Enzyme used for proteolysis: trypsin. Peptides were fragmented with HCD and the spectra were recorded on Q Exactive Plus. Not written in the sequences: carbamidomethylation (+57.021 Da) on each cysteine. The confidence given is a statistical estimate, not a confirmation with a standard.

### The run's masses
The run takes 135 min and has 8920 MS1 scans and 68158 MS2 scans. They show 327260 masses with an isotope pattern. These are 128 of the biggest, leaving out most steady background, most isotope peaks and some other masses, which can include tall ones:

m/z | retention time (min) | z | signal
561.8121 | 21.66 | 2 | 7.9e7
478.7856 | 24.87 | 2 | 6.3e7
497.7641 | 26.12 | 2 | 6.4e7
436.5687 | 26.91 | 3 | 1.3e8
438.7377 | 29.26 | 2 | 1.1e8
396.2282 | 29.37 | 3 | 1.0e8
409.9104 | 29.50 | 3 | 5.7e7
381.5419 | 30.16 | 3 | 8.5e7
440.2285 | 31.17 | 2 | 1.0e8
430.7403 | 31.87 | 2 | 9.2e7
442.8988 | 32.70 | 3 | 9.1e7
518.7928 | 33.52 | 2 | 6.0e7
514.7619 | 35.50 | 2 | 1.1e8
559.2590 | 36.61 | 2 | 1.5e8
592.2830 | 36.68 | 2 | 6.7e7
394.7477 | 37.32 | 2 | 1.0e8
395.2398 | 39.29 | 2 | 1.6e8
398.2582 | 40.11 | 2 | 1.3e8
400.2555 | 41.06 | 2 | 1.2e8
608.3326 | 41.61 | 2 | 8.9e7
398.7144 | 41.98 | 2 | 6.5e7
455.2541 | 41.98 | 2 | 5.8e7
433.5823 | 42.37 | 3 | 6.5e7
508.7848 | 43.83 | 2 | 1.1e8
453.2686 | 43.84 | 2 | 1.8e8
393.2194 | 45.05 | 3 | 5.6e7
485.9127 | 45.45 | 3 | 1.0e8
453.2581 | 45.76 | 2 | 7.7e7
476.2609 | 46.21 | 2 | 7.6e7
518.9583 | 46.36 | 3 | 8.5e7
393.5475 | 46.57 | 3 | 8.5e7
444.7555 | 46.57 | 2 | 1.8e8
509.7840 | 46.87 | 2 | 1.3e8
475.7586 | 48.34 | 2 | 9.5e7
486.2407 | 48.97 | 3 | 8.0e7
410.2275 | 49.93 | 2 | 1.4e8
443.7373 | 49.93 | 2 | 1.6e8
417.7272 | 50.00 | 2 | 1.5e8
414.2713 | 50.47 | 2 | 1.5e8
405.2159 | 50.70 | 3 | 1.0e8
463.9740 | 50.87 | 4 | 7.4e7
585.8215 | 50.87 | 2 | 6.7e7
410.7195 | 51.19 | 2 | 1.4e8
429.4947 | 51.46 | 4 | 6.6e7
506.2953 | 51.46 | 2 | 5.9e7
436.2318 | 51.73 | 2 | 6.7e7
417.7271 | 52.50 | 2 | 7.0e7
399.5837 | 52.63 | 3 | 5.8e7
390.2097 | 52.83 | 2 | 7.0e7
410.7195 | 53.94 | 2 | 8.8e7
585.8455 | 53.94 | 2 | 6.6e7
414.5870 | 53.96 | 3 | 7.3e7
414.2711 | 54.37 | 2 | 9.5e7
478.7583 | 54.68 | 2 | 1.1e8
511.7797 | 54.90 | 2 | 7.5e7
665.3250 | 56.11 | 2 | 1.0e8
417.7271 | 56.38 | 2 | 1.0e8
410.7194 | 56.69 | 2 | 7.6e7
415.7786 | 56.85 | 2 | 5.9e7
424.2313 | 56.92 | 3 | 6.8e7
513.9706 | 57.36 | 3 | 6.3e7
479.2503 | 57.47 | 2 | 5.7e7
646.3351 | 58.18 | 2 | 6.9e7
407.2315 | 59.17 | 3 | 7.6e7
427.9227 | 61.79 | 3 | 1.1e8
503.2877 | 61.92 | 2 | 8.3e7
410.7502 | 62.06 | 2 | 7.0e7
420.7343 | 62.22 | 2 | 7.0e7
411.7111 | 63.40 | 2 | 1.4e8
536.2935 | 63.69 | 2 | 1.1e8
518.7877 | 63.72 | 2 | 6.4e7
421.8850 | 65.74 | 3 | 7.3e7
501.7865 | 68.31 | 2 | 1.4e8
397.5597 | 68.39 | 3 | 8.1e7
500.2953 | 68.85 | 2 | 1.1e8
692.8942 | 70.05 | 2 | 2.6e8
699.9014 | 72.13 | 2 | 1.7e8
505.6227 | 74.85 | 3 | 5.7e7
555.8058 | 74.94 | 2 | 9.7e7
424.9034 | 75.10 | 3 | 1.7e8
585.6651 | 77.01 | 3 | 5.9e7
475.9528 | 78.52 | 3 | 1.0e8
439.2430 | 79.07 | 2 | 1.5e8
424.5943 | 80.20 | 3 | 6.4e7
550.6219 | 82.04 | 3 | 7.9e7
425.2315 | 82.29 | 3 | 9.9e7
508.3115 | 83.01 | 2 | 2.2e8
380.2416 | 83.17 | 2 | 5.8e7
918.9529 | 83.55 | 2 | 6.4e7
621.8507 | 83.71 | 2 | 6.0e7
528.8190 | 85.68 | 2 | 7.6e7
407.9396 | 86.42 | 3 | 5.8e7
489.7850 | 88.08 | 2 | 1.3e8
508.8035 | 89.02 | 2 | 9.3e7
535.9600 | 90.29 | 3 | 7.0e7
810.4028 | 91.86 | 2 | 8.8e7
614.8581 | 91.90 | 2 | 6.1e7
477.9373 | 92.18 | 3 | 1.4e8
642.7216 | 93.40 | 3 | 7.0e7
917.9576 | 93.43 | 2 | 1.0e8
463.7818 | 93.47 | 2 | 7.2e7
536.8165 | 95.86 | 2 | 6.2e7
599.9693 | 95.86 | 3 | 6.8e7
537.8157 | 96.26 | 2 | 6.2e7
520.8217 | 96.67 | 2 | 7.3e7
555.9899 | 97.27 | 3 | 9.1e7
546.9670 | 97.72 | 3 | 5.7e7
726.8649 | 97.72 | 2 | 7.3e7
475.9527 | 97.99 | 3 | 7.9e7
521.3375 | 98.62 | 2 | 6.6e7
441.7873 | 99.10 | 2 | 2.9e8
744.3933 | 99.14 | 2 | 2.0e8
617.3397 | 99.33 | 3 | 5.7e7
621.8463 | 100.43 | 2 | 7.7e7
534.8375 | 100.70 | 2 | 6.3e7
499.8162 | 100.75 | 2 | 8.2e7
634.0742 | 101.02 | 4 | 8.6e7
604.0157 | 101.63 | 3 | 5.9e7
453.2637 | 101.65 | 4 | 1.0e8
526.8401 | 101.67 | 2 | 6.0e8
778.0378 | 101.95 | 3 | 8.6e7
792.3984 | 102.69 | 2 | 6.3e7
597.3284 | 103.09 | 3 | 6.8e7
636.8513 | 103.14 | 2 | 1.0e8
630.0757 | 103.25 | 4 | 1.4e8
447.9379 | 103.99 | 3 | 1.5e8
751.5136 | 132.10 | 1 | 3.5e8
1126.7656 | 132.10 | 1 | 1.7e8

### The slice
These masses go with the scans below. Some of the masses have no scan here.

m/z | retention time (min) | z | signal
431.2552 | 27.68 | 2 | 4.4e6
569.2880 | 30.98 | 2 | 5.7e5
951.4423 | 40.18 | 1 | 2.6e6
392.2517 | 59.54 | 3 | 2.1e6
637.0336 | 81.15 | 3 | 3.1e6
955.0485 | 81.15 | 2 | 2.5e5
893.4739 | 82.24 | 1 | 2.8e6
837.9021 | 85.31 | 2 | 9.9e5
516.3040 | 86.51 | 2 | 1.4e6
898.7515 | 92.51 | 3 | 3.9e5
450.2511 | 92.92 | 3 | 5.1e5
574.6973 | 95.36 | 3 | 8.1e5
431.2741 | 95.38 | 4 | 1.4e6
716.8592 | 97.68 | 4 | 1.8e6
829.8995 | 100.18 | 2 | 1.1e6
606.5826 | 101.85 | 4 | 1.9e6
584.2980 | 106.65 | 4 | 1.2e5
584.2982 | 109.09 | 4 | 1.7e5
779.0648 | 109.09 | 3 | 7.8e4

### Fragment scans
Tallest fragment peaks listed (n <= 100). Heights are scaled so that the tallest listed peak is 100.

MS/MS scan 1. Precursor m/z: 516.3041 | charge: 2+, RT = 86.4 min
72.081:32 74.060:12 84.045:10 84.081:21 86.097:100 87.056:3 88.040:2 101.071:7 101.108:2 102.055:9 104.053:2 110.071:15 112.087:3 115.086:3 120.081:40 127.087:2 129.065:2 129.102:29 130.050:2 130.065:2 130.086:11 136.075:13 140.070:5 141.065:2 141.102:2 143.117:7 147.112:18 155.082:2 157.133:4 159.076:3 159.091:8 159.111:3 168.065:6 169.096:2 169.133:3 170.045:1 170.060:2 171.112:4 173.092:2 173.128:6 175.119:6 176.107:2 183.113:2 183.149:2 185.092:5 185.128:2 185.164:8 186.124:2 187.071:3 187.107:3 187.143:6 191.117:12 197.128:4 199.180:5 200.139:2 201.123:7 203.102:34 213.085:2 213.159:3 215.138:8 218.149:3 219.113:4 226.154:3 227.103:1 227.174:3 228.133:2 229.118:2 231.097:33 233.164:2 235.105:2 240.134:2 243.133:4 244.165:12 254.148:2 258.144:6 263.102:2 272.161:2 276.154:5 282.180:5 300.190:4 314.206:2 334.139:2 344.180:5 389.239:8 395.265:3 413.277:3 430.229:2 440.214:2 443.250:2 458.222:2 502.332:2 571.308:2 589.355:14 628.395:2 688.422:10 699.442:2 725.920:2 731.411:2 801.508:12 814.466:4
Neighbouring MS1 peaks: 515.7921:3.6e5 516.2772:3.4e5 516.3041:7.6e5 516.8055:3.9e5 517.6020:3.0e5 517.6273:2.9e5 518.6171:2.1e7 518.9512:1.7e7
Annotation:
- 147.112: y1 +K
- 276.154: y2 +E
- 389.239: y3 +L
- 589.355: y5 +SI
- 688.422: y6 +V
- 801.508: y7 +L
- 231.097: b2 +TE
- 344.180: b3 +L
- 443.250: b4 +V
- 129.102: y1-H2O
- 130.086: y1-NH3
- 258.144: y2-H2O
- 213.085: b2-H2O
- 74.060: a1
- 203.102: a2
- 159.111: internal VS-CO
- 169.096: internal VS-H2O
- 173.128: internal SI-CO
- 183.113: internal SI-H2O
- 185.164: internal LV-CO
- 187.107: internal VS
- 199.180: internal IL-CO
- 201.123: internal SI
- 213.159: internal LV
- 215.138: internal EL-CO
- 227.174: internal IL
- 243.133: internal EL
- 282.180: internal LVS-H2O
- 300.190: internal LVS
- 314.206: internal SIL
- 413.277: internal LVSI
- 72.081: V immonium
- 84.045: E-H2O immonium
- 84.081: K-NH3 immonium
- 86.097: L/I immonium
- 101.108: K immonium
- 102.055: E immonium
Sequences that fit:
  TELVSILEK (99%)

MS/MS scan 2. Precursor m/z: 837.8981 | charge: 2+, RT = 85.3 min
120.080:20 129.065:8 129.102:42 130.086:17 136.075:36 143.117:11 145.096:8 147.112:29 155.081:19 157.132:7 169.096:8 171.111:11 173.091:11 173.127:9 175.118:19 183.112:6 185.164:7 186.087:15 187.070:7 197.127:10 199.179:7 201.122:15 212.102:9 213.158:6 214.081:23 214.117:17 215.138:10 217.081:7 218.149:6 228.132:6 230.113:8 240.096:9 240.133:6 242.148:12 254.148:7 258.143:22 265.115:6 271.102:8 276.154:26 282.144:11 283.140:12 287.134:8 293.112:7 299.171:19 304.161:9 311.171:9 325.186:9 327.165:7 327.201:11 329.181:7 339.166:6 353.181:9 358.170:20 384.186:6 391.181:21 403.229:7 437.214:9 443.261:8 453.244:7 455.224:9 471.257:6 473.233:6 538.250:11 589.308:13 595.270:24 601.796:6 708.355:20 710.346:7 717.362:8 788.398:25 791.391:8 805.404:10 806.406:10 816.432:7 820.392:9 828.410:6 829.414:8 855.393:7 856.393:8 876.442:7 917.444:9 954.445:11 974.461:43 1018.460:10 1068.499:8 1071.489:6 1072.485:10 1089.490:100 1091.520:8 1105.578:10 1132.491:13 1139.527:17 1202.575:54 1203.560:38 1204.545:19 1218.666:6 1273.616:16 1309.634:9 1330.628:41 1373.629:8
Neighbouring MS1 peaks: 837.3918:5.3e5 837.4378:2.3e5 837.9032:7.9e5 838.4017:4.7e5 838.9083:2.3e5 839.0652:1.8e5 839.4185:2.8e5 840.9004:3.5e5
Annotation:
- 147.112: y1 +K
- 276.154: y2 +E
- 391.181: y3 +D
- 538.250: y4 +F
- 595.270: y5 +G
- 708.355: y6 +L
- 855.393: y7 +M(+15.99)
- 1018.460: y8 +Y
- 1132.491: y9 +N
- 1373.629: y12 +GLA
- 173.091: b2 +AT
- 358.170: b4 +QG
- 471.257: b5 +L
- 129.102: y1-H2O
- 130.086: y1-NH3
- 258.143: y2-H2O
- 791.391: y7-CH4SO
- 1068.499: y9-CH4SO
- 1139.527: y10-CH4SO
- 1309.634: y12-CH4SO
- 155.081: b2-H2O
- 283.140: b3-H2O
- 453.244: b5-H2O
- 145.096: a2
- 443.261: a5
- 242.148: internal GLA
- 287.134: internal TQG
- 299.171: internal QGL
- 120.080: F immonium
- 136.075: Y immonium
- 856.393: y7+i
Sequences that fit:
  ATQGLANYM(+15.99)LGFDEK with an M+1 precursor (99%)

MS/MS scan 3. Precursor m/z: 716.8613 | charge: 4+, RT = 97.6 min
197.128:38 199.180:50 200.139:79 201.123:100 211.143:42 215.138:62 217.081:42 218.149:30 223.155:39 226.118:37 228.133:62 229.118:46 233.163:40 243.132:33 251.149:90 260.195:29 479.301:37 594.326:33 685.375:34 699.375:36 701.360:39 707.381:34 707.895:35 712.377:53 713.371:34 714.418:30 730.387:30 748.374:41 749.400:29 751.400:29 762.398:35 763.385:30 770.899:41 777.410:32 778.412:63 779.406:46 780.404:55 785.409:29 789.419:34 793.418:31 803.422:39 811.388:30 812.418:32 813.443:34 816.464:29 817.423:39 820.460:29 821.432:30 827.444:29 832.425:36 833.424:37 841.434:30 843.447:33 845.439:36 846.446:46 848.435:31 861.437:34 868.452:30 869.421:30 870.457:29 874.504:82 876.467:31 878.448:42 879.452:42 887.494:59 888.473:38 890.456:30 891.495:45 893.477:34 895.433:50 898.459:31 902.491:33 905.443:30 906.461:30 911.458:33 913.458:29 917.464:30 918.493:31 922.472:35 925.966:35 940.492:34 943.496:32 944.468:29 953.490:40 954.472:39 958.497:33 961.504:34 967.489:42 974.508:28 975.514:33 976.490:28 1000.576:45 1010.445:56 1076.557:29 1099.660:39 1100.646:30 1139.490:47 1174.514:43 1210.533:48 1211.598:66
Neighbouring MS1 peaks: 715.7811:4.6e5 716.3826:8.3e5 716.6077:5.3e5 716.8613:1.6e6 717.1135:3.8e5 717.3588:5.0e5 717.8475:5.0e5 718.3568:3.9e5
Annotation:
- 479.301: y4
- 594.326: y5 +D
- 780.404: y6 +W
- 895.433: y7 +D
- 1010.445: y8 +D
- 1139.490: y9 +E
- 1210.533: y10 +A
- 251.149: b2 +HL
- 730.387: b6
- 827.444: b7 +P
- 770.899: b14^2
- 762.398: y6-H2O
- 763.385: y6-NH3
- 712.377: b6-H2O
- 713.371: b6-NH3
- 918.493: b17-H2O^2
- 976.490: b18-NH3^2
- 223.155: a2
Sequences that fit:
  HLTSKYPIVSIEDGLAEDDWDGFKK with an M+1 precursor (90%)

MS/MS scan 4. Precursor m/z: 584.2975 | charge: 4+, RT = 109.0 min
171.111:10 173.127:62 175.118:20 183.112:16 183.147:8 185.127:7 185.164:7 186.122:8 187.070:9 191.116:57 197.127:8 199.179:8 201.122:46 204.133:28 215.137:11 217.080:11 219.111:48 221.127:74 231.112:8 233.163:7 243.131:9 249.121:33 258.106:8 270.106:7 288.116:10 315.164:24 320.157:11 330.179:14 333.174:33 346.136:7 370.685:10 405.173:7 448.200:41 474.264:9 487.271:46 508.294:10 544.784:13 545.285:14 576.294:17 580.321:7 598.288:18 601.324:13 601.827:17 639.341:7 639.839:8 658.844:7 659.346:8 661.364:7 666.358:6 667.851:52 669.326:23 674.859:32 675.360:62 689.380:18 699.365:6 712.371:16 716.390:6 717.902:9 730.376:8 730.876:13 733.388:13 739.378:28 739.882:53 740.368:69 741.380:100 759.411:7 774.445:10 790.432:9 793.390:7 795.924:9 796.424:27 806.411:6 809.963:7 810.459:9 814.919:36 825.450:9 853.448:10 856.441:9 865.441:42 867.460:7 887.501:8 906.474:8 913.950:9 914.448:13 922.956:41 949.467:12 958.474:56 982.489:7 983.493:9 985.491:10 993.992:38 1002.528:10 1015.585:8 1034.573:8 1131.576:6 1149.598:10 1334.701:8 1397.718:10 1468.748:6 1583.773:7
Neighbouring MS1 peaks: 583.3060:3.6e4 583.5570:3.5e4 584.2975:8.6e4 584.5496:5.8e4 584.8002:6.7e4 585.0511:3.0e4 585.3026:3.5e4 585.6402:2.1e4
Annotation:
- 204.133: y2 +GK
- 333.174: y3 +E
- 448.200: y4 +D
- 576.294: y5 +K
- 689.380: y6 +L
- 1015.585: y9 +RAV
- 508.294: y9^2
- 639.341: y11^2 +FD
- 1334.701: y12 +G
- 667.851: y12^2
- 741.380: y13^2 +F
- 814.919: y14^2 +F
- 865.441: y15^2 +T
- 922.956: y16^2 +D
- 958.474: y17^2 +A
- 993.992: y18^2 +A
- 201.122: b2 +VT
- 186.122: y2-H2O
- 315.164: y3-H2O
- 658.844: y12-H2O^2
- 806.411: y14-NH3^2
- 856.441: y15-H2O^2
- 913.950: y16-H2O^2
- 914.448: y16-NH3^2
- 949.467: y17-H2O^2
- 183.112: b2-H2O
- 330.179: b3-H2O
- 173.127: a2
- 171.111: internal AV
- 187.070: internal AD
- 191.116: internal FA-CO
- 217.080: internal DT
- 219.111: internal FA
- 221.127: internal TF-CO
- 231.112: internal TF-H2O
- 249.121: internal TF
- 258.106: internal AAD
- 270.106: internal ADT-H2O
- 288.116: internal ADT
- 320.157: internal TFA
- 405.173: internal FAAD
- 639.839: y11^2+i
- 659.346: y12-H2O^2+i
Sequences that fit:
  VTFAADTFFGFDRAVLKDEGK (99%)

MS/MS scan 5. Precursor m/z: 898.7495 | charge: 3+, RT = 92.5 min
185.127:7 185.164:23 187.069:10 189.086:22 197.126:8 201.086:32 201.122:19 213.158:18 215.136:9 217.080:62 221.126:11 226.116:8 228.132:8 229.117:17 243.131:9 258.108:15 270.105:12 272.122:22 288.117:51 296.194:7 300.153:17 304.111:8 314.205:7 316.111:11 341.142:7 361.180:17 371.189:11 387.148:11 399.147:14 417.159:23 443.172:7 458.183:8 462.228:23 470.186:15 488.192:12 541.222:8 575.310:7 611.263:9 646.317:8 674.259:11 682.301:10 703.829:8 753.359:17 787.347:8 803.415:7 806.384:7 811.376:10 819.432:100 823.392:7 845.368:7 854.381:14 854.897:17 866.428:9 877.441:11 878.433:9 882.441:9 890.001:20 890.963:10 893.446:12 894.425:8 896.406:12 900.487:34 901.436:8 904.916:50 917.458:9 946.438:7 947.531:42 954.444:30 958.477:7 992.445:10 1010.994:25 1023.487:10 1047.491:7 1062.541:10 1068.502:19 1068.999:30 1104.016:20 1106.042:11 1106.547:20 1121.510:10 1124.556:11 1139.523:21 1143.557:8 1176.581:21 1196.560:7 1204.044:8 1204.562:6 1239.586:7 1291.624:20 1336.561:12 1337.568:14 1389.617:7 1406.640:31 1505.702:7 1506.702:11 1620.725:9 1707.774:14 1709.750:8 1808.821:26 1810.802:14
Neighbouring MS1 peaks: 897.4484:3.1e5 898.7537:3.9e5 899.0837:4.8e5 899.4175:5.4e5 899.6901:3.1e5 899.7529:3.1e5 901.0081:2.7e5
Annotation:
- 361.180: y3 +GER
- 462.228: y4 +T
- 575.310: y5 +L
- 819.432: y7 +PF
- 947.531: y8 +K
- 1062.541: y9 +D
- 1176.581: y10 +N
- 1291.624: y11 +D
- 646.317: y11^2
- 1406.640: y12 +D
- 703.829: y12^2
- 1505.702: y13 +V
- 753.359: y13^2
- 1620.725: y14 +D
- 1707.774: y15 +S
- 854.381: y15^2
- 1808.821: y16 +T
- 904.916: y16^2
- 954.444: y17^2 +V
- 1010.994: y18^2 +L
- 1068.502: y19^2 +D
- 1104.016: y20^2 +A
- 1139.523: y21^2 +A
- 1204.044: y22^2 +E
- 1239.586: y23^2 +A
- 217.080: b2 +TD
- 288.117: b3 +A
- 417.159: b4 +E
- 488.192: b5 +A
- 674.259: b7 +AD
- 787.347: b8 +L
- 1389.617: y12-NH3
- 845.368: y15-H2O^2
- 896.406: y16-NH3^2
- 270.105: b3-H2O
- 399.147: b4-H2O
- 470.186: b5-H2O
- 541.222: b6-H2O
- 189.086: a2
- 185.164: internal LV-CO
- 187.069: internal DA
- 197.126: internal LT-H2O
- 201.086: internal AE
- 201.122: internal VT
- 213.158: internal LV
- 215.136: internal LT
- 229.117: internal DL
- 258.108: internal AAD
- 272.122: internal AEA
- 296.194: internal LVT-H2O
- 300.153: internal ADL
- 304.111: internal TSD
- 314.205: internal LVT
- 316.111: internal DAE
- 371.189: internal AADL
- 387.148: internal DAEA
- 1068.999: y19^2+i
- 1506.702: y13+i
Sequences that fit:
  TDAEAADLVTSDVDDNDKPFLTGER (99%)

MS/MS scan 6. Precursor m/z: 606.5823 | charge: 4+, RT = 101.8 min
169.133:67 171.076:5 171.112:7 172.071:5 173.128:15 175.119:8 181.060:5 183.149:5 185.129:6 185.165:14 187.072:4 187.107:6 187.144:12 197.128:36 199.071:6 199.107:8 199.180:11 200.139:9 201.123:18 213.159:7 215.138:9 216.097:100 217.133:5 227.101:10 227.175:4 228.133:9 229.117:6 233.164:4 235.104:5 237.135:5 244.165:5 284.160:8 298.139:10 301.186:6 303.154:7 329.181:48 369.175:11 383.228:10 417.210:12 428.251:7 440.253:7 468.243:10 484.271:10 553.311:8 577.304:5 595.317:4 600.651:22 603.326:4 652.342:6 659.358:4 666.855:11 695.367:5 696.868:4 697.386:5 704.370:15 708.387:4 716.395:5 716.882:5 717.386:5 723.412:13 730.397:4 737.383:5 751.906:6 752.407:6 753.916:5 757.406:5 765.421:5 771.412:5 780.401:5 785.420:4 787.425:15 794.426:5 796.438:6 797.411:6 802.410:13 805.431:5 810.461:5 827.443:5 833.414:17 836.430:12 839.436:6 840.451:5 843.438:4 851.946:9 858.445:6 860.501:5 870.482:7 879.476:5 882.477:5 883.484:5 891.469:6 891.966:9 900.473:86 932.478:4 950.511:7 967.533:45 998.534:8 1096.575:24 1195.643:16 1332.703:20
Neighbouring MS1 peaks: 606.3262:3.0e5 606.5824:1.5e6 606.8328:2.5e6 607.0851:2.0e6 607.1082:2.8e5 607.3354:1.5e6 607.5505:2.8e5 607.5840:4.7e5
Annotation:
- 553.311: y4
- 723.412: y6 +GL
- 870.482: y7 +F
- 967.533: y8 +P
- 484.271: y8^2
- 1096.575: y9 +E
- 1195.643: y10 +V
- 1332.703: y11 +H
- 666.855: y11^2
- 716.395: y12^2 +V
- 751.906: y13^2 +A
- 787.425: y14^2 +A
- 851.946: y15^2 +E
- 900.473: y16^2 +P
- 600.651: y16^3
- 998.534: y18^2 +PV
- 216.097: b2 +TN
- 329.181: b3 +I
- 428.251: b4 +V
- 950.511: y8-NH3
- 843.438: y15-NH3^2
- 891.469: y16-H2O^2
- 891.966: y16-NH3^2
- 199.071: b2-NH3
- 301.186: a3
- 169.133: internal VP-CO
- 171.112: internal AV
- 185.165: internal IV-CO
- 197.128: internal VP
- 199.107: internal PE-CO
- 200.139: internal NI-CO
- 201.123: internal VE-CO
- 213.159: internal IV
- 227.101: internal PE
- 228.133: internal NI
- 229.117: internal VE
- 237.135: internal VH
- 298.139: internal PEA
- 369.175: internal PEAA
- 468.243: internal PEAAV
- 752.407: y13^2+i
Sequences that fit:
  TNIVPVPEAAVHVEPFGLYSRK (99%)

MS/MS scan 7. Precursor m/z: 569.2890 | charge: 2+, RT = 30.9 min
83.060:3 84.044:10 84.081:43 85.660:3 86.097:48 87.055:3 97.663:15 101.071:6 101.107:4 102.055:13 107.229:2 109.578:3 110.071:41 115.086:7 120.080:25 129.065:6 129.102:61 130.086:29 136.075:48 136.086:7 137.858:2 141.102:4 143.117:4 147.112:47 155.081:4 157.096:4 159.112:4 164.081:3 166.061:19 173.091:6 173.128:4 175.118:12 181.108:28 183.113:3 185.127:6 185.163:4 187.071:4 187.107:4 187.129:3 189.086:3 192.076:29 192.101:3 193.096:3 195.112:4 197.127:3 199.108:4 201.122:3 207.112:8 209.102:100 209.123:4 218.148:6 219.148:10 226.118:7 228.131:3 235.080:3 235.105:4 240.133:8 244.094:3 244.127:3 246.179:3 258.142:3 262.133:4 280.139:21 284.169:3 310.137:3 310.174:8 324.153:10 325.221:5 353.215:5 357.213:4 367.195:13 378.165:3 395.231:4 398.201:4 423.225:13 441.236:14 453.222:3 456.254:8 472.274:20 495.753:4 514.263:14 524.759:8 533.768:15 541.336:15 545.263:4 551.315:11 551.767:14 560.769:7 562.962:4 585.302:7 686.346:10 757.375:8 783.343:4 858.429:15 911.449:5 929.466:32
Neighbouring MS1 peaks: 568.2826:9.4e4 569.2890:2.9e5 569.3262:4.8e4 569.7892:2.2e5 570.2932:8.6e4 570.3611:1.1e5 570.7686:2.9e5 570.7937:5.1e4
Annotation:
- 147.112: y1 +K
- 310.174: y2 +Y
- 367.195: y3 +G
- 514.263: y4 +F
- 585.302: y5 +A
- 686.346: y6 +T
- 858.429: y8 +TA
- 929.466: y9 +A
- 533.768: y10^2 +H
- 209.102: b2 +AH
- 280.139: b3 +A
- 129.102: y1-H2O
- 130.086: y1-NH3
- 911.449: y9-H2O
- 524.759: y10-H2O^2
- 181.108: a2
- 560.769: prec-NH3^2
- 155.081: internal AT-H2O
- 173.091: internal AT
- 226.118: internal ATA-H2O
- 244.127: internal ATA
- 84.081: K-NH3 immonium
- 101.107: K immonium
- 110.071: H immonium
- 120.080: F immonium
- 136.075: Y immonium
Sequences that fit:
  AHATATAFGYK (99%)

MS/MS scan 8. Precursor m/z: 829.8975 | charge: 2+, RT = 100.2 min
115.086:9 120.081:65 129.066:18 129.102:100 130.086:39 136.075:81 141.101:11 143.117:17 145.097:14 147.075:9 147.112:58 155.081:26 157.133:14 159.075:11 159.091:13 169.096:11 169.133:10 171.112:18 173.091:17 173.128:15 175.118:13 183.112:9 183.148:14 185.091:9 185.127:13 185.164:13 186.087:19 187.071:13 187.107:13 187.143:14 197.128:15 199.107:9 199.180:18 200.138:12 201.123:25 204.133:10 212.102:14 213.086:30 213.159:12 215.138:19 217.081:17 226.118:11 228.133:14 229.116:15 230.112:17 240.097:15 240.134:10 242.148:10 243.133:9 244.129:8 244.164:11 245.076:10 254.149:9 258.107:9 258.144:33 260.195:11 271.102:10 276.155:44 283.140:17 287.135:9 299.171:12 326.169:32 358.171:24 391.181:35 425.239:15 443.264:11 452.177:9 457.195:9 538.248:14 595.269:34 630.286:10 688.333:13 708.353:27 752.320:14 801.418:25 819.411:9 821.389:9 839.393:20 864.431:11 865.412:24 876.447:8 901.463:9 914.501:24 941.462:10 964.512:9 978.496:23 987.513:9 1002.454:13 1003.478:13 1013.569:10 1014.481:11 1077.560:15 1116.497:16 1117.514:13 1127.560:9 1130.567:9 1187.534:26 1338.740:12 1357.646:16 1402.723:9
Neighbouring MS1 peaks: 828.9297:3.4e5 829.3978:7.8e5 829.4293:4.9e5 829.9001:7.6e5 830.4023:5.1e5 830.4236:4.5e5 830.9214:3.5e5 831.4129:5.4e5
Annotation:
- 147.112: y1 +K
- 276.155: y2 +E
- 391.181: y3 +D
- 538.248: y4 +F
- 595.269: y5 +G
- 708.353: y6 +L
- 839.393: y7 +M
- 1002.454: y8 +Y
- 1116.497: y9 +N
- 1187.534: y10 +A
- 1357.646: y12 +GL
- 173.091: b2 +AT
- 358.171: b4 +QG
- 129.102: y1-H2O
- 130.086: y1-NH3
- 258.144: y2-H2O
- 821.389: y7-H2O
- 155.081: b2-H2O
- 283.140: b3-H2O
- 145.097: a2
- 242.148: internal GLA
- 287.135: internal TQG
- 299.171: internal QGL
- 120.081: F immonium
- 136.075: Y immonium
Sequences that fit:
  ATQGLANYMLGFDEK with an M+1 precursor (99%)

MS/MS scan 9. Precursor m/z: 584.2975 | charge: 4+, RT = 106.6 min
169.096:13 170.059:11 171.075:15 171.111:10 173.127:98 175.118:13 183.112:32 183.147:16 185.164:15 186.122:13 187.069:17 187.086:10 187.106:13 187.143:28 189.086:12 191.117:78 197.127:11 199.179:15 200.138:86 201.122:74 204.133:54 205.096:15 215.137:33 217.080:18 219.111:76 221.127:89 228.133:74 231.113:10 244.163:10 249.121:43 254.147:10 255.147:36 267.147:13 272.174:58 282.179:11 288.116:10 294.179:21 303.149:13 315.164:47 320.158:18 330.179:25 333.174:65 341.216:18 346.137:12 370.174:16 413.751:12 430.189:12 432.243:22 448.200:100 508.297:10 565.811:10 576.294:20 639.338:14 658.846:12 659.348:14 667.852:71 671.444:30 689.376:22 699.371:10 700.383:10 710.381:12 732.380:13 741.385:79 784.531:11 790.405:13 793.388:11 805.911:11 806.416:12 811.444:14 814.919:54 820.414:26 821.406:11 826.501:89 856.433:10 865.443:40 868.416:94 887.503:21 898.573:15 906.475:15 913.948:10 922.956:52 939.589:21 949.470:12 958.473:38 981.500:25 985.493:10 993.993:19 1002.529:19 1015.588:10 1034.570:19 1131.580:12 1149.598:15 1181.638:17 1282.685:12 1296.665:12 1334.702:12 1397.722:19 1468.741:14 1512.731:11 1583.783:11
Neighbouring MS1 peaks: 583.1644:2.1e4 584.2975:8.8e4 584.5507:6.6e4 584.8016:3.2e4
Same precursor as scan 4, but 2 min earlier. The peaks in common include scan 4's y12, y12^2, y13^2, y14^2, y15^2, y16^2, y17^2 and y18^2.
Annotation:
- 204.133: y2 +GK
- 333.174: y3 +E
- 448.200: y4 +D
- 576.294: y5 +K
- 689.376: y6 +L
- 1015.588: y9 +RAV
- 508.297: y9^2
- 565.811: y10^2 +D
- 639.338: y11^2 +F
- 1334.702: y12 +G
- 667.852: y12^2
- 741.385: y13^2 +F
- 814.919: y14^2 +F
- 865.443: y15^2 +T
- 922.956: y16^2 +D
- 958.473: y17^2 +A
- 993.993: y18^2 +A
- 201.122: b2 +VT
- 186.122: y2-H2O
- 187.106: y2-NH3
- 315.164: y3-H2O
- 430.189: y4-H2O
- 658.846: y12-H2O^2
- 732.380: y13-H2O^2
- 805.911: y14-H2O^2
- 856.433: y15-H2O^2
- 913.948: y16-H2O^2
- 949.470: y17-H2O^2
- 183.112: b2-H2O
- 330.179: b3-H2O
- 173.127: a2
- 171.111: internal AV
- 187.069: internal AD
- 189.086: internal DT-CO
- 191.117: internal FA-CO
- 205.096: internal FG
- 217.080: internal DT
- 219.111: internal FA
- 221.127: internal TF-CO
- 231.113: internal TF-H2O
- 249.121: internal TF
- 288.116: internal ADT
- 320.158: internal TFA
- 659.348: y12-H2O^2+i
- 806.416: y14-H2O^2+i
Sequences that fit:
  VTFAADTFFGFDRAVLKDEGK (99%)

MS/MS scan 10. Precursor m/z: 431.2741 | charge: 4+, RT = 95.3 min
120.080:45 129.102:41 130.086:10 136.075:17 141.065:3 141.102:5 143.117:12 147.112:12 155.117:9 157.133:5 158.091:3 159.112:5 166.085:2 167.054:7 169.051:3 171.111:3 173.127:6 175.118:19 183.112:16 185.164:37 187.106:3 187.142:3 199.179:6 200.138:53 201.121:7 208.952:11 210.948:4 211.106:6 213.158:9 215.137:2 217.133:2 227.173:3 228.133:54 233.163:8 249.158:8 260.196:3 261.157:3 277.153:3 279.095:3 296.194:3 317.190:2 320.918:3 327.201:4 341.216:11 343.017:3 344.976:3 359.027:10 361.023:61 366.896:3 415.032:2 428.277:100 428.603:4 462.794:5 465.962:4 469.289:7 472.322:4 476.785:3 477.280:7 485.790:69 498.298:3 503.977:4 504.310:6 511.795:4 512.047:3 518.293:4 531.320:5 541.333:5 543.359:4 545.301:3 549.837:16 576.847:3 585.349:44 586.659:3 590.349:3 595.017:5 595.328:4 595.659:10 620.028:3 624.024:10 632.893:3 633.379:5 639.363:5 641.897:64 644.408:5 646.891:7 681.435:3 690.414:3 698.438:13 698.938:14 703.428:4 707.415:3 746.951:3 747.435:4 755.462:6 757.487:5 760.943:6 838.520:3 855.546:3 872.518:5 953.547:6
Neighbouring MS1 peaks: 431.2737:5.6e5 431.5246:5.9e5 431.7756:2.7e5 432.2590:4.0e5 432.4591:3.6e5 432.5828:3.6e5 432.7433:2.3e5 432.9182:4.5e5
Annotation:
- 175.118: y1 +R
- 317.190: y3 +AA
- 543.359: y5 +LI
- 855.546: y8 +GVR
- 428.277: y8^2
- 485.790: y9^2 +N(+0.98)
- 549.837: y10^2 +K
- 366.896: y10^3
- 585.349: y11^2 +A
- 641.897: y12^2 +L
- 698.438: y13^2 +I
- 465.962: y13^3
- 755.462: y14^2 +N
- 503.977: y14^3
- 213.158: b2 +VL
- 327.201: b3 +N
- 158.091: y1-NH3
- 838.520: y8-NH3
- 953.547: y9-NH3
- 477.280: y9-NH3^2
- 576.847: y11-NH3^2
- 633.379: y12-NH3^2
- 746.951: y14-NH3^2
- 185.164: a2
- 199.179: internal IL-CO
- 200.138: internal AK
- 227.173: internal IL
- 228.133: internal LN
- 341.216: internal LNI
- 504.310: y14^3+i
- 698.938: y13^2+i
Sequences that fit:
  VLNILAKN(+0.98)GVRLIAAR (99%)

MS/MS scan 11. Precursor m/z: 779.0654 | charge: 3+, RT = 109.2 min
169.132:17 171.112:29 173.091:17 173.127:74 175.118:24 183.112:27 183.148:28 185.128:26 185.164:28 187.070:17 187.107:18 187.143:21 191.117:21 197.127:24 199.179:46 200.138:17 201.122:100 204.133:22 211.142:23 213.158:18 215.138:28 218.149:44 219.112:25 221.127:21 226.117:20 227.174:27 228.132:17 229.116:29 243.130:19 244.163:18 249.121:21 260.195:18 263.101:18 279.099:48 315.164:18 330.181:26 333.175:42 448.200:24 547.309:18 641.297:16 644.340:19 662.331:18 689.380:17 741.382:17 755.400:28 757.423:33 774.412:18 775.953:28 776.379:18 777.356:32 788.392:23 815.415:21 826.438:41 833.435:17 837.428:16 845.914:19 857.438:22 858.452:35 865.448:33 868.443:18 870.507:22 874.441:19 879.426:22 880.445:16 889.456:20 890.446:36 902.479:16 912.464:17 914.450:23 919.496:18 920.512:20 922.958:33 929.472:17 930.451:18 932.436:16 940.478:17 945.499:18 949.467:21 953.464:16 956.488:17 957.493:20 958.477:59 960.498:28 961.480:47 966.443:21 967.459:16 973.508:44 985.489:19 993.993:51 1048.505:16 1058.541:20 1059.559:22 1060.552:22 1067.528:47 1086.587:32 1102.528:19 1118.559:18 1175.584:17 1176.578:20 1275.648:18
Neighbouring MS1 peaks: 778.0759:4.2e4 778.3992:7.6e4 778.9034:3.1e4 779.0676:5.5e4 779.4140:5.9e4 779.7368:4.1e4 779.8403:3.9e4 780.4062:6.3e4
Annotation:
- 204.133: y2 +GK
- 333.175: y3 +E
- 448.200: y4 +D
- 689.380: y6 +LK
- 741.382: y13^2
- 865.448: y15^2 +TF
- 922.958: y16^2 +D
- 958.477: y17^2 +A
- 993.993: y18^2 +A
- 1067.528: y19^2 +F
- 201.122: b2 +VT
- 187.107: y2-NH3
- 315.164: y3-H2O
- 914.450: y16-NH3^2
- 949.467: y17-H2O^2
- 985.489: y18-NH3^2
- 183.112: b2-H2O
- 330.181: b3-H2O
- 173.127: a2
Sequences that fit:
  VTFAADTFFGFDRAVLKDEGK with an M+1 precursor (99%)

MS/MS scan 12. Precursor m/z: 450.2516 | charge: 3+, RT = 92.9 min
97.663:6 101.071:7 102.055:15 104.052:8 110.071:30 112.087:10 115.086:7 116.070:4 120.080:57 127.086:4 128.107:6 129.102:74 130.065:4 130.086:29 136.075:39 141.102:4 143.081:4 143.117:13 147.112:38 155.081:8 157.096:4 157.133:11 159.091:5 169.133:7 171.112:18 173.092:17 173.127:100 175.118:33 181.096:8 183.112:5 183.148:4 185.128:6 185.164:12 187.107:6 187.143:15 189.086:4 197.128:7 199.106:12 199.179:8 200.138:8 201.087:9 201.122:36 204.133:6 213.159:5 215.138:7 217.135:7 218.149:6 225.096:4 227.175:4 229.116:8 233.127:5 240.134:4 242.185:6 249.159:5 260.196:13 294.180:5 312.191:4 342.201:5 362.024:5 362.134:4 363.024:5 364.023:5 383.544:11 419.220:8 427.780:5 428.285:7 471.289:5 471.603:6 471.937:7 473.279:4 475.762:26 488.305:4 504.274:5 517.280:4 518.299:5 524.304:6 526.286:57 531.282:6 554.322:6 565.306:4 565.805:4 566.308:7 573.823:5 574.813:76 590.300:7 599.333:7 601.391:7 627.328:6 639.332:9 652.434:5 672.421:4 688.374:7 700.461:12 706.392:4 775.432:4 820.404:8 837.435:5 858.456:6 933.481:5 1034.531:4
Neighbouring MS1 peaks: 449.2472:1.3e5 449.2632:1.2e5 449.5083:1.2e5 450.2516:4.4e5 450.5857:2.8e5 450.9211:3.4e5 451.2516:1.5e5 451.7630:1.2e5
Annotation:
- 175.118: y1 +R
- 706.392: y5
- 837.435: y6 +M
- 419.220: y6^2
- 475.762: y7^2 +L
- 526.286: y8^2 +T
- 574.813: y9^2 +P
- 383.544: y9^3
- 201.122: b2 +SI
- 590.300: y4-NH3
- 820.404: y6-NH3
- 1034.531: y8-NH3
- 517.280: y8-H2O^2
- 565.805: y9-H2O^2
- 183.112: b2-H2O
- 173.127: a2
- 294.180: internal IPT-H2O
- 312.191: internal IPT
- 102.055: E immonium
- 104.052: M immonium
- 112.087: R-NH3 immonium
- 120.080: F immonium
Sequences that fit:
  SIPTLMVFRER (99%)

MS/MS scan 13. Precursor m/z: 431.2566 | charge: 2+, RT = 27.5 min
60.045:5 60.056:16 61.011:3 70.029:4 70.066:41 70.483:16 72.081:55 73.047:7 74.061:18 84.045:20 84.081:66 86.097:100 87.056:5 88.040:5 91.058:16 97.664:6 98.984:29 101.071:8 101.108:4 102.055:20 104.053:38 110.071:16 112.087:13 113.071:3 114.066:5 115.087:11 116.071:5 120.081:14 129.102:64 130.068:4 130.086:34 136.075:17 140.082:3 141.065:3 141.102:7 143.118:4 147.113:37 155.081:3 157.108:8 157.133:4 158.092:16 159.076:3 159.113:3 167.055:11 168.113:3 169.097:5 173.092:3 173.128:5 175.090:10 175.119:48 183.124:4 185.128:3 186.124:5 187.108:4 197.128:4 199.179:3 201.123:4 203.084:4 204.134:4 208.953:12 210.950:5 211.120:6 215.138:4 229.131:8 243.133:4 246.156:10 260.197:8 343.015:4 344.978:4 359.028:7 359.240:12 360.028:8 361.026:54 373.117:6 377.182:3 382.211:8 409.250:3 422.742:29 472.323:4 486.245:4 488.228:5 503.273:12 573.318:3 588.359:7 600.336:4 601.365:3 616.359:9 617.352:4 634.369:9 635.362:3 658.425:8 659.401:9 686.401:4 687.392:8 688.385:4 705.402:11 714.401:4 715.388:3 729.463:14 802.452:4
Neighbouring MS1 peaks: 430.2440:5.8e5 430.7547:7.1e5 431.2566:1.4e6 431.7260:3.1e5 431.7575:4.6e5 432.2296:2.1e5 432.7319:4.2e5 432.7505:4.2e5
Annotation:
- 175.119: y1 +R
- 246.156: y2 +A
- 359.240: y3 +I
- 634.369: y6 +FGA
- 705.402: y7 +A
- 503.273: b5
- 616.359: b6 +I
- 687.392: b7 +A
- 157.108: y1-H2O
- 158.092: y1-NH3
- 229.131: y2-NH3
- 211.120: b2-NH3
- 486.245: b5-NH3
- 243.133: b5-H2O^2
- 588.359: a6
- 659.401: a7
- 422.742: prec-NH3^2
- 86.097: L/I immonium
- 112.087: R-NH3 immonium
- 120.081: F immonium
Sequences that fit:
  RAFGAIAR (70%)

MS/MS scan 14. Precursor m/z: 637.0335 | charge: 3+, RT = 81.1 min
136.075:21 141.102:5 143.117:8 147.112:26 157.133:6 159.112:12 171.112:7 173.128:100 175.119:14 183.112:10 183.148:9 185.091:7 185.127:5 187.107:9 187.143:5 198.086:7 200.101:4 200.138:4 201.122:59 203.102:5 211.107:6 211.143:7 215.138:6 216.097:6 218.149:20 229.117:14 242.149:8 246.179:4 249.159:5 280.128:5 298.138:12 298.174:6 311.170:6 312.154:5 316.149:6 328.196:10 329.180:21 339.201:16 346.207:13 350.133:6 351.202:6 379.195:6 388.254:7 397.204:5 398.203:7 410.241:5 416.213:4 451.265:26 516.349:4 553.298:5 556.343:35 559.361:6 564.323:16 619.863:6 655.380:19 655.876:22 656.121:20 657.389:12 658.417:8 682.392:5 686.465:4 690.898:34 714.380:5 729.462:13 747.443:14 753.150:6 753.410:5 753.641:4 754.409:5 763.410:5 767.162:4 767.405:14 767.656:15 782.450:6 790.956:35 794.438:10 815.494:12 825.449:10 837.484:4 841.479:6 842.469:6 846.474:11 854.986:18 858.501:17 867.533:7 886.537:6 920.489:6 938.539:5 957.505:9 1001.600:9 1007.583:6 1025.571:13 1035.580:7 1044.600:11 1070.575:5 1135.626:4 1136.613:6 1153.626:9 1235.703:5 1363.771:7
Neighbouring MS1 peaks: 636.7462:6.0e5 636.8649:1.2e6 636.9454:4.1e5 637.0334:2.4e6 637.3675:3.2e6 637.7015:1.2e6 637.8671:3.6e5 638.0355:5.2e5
Annotation:
- 147.112: y1 +K
- 218.149: y2 +A
- 346.207: y3 +Q
- 556.343: y5 +PL
- 657.389: y6 +T
- 867.533: y8 +PL
- 619.863: y11^2 +QRS
- 655.380: y12^2 +A
- 690.898: y13^2 +A
- 747.443: y14^2 +L
- 790.956: y15^2 +S
- 854.986: y16^2 +Q
- 201.122: b2 +SL
- 329.180: b3 +Q
- 416.213: b4 +S
- 782.450: b15^2
- 846.474: b16^2 +Q
- 200.138: y2-H2O
- 328.196: y3-H2O
- 1363.771: y13-NH3
- 682.392: y13-NH3^2
- 183.112: b2-H2O
- 311.170: b3-H2O
- 312.154: b3-NH3
- 398.203: b4-H2O
- 173.128: a2
- 157.133: internal LA-CO
- 183.148: internal PL-CO
- 185.091: internal SP
- 185.127: internal LA
- 187.143: internal LT-CO
- 198.086: internal QS-H2O
- 200.101: internal AQ
- 211.143: internal PL
- 215.138: internal LT
- 216.097: internal QS
- 242.149: internal LQ
- 298.174: internal SPL
- 339.201: internal PLQ
- 410.241: internal PLQA
- 655.876: y12^2+i
Sequences that fit:
  SLQSLAAQRSPLTPLQAK (99%)

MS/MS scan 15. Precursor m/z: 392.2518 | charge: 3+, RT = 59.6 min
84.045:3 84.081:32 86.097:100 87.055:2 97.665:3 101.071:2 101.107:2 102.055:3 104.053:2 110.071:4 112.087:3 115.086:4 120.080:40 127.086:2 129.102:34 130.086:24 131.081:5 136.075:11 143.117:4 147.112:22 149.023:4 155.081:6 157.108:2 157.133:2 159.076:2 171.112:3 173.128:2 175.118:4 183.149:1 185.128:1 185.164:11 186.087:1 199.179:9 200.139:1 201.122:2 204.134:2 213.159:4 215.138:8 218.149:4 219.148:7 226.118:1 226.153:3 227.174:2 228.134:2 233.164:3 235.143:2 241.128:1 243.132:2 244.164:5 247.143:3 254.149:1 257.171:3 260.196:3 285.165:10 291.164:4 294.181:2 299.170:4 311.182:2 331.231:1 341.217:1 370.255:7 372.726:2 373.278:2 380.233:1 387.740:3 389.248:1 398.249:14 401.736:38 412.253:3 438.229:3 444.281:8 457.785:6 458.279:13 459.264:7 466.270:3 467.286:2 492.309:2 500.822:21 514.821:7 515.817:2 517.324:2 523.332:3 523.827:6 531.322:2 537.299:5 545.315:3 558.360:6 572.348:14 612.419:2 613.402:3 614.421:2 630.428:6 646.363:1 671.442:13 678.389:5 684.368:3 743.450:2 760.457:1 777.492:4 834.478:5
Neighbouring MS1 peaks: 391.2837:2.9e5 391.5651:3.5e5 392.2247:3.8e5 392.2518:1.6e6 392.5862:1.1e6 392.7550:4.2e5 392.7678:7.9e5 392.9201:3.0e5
Annotation:
- 147.112: y1 +K
- 260.196: y2 +I
- 373.278: y3 +L
- 630.428: y5 +TR
- 777.492: y6 +F
- 389.248: y6^2
- 285.165: b3 +RGA
- 398.249: b4 +L
- 545.315: b5 +F
- 646.363: b6 +T
- 401.736: b7^2 +R
- 458.279: b8^2 +L
- 514.821: b9^2 +I
- 129.102: y1-H2O
- 130.086: y1-NH3
- 612.419: y5-H2O
- 613.402: y5-NH3
- 257.171: a3
- 370.255: a4
- 517.324: a5
- 157.133: internal AL-CO
- 185.128: internal AL
- 199.179: internal LI-CO
- 227.174: internal LI
- 84.081: K-NH3 immonium
- 86.097: L/I immonium
- 101.107: K immonium
- 112.087: R-NH3 immonium
- 120.080: F immonium
Sequences that fit:
  RGALFTRLIK (99%)

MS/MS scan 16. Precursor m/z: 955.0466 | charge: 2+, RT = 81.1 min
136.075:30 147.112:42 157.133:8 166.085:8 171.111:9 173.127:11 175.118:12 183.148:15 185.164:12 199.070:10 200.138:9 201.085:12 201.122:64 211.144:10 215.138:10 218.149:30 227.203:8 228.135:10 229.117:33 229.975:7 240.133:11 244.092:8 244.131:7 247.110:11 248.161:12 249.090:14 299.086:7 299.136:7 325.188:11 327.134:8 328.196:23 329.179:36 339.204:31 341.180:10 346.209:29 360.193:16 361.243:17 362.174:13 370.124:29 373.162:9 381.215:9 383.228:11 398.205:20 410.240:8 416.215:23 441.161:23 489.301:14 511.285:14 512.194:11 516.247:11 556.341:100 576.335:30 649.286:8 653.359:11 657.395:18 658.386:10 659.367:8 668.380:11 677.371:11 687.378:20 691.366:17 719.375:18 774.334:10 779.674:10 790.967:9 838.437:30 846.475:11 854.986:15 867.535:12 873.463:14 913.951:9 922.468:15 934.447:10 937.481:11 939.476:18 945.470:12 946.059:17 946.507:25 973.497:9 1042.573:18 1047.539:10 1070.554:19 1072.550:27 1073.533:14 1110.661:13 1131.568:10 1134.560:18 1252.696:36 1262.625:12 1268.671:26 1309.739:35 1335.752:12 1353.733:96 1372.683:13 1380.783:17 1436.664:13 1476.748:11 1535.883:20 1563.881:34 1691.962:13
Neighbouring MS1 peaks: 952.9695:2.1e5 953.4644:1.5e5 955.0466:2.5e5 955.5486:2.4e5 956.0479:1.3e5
The same neutral mass as scan 14, at another charge and at about the same time. Shared peaks include that scan's y1, y2, y3, y5, y6, y8, y15^2 and y16^2.
Annotation:
- 147.112: y1 +K
- 218.149: y2 +A
- 346.209: y3 +Q
- 556.341: y5 +PL
- 657.395: y6 +T
- 867.535: y8 +PL
- 1110.661: y10 +RS
- 1309.739: y12 +AQ
- 1380.783: y13 +A
- 790.967: y15^2 +SL
- 854.986: y16^2 +Q
- 201.122: b2 +SL
- 329.179: b3 +Q
- 416.215: b4 +S
- 1042.573: b10
- 1252.696: b12 +PL
- 1353.733: b13 +T
- 677.371: b13^2
- 1563.881: b15 +PL
- 1691.962: b16 +Q
- 846.475: b16^2
- 200.138: y2-H2O
- 328.196: y3-H2O
- 398.205: b4-H2O
- 511.285: b5-H2O
- 653.359: b7-H2O
- 1335.752: b13-H2O
- 668.380: b13-H2O^2
- 173.127: a2
- 1535.883: a15
- 946.059: prec-H2O^2
- 183.148: internal PL-CO
- 211.144: internal PL
- 215.138: internal LT
- 339.204: internal PLQ
- 410.240: internal PLQA
Sequences that fit:
  SLQSLAAQRSPLTPLQAK (99%)

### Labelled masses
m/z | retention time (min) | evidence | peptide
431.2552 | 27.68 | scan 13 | RAFGAIAR (uncertain)
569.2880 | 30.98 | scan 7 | AHATATAFGYK
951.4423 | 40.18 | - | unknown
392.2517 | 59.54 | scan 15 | RGALFTRLIK
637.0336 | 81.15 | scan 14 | SLQSLAAQRSPLTPLQAK
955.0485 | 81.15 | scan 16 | SLQSLAAQRSPLTPLQAK
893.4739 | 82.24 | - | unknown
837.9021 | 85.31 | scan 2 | ATQGLANYM(+15.99)LGFDEK with an M+1 precursor
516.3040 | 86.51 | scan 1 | TELVSILEK
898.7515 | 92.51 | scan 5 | TDAEAADLVTSDVDDNDKPFLTGER
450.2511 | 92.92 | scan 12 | SIPTLMVFRER
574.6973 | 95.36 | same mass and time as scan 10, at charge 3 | VLNILAKN(+0.98)GVRLIAAR
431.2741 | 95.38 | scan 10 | VLNILAKN(+0.98)GVRLIAAR
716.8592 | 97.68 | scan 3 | HLTSKYPIVSIEDGLAEDDWDGFKK with an M+1 precursor
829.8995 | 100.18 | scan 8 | ATQGLANYMLGFDEK with an M+1 precursor
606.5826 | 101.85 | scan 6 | TNIVPVPEAAVHVEPFGLYSRK
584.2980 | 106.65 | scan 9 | VTFAADTFFGFDRAVLKDEGK
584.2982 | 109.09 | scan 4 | VTFAADTFFGFDRAVLKDEGK
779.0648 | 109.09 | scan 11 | VTFAADTFFGFDRAVLKDEGK with an M+1 precursor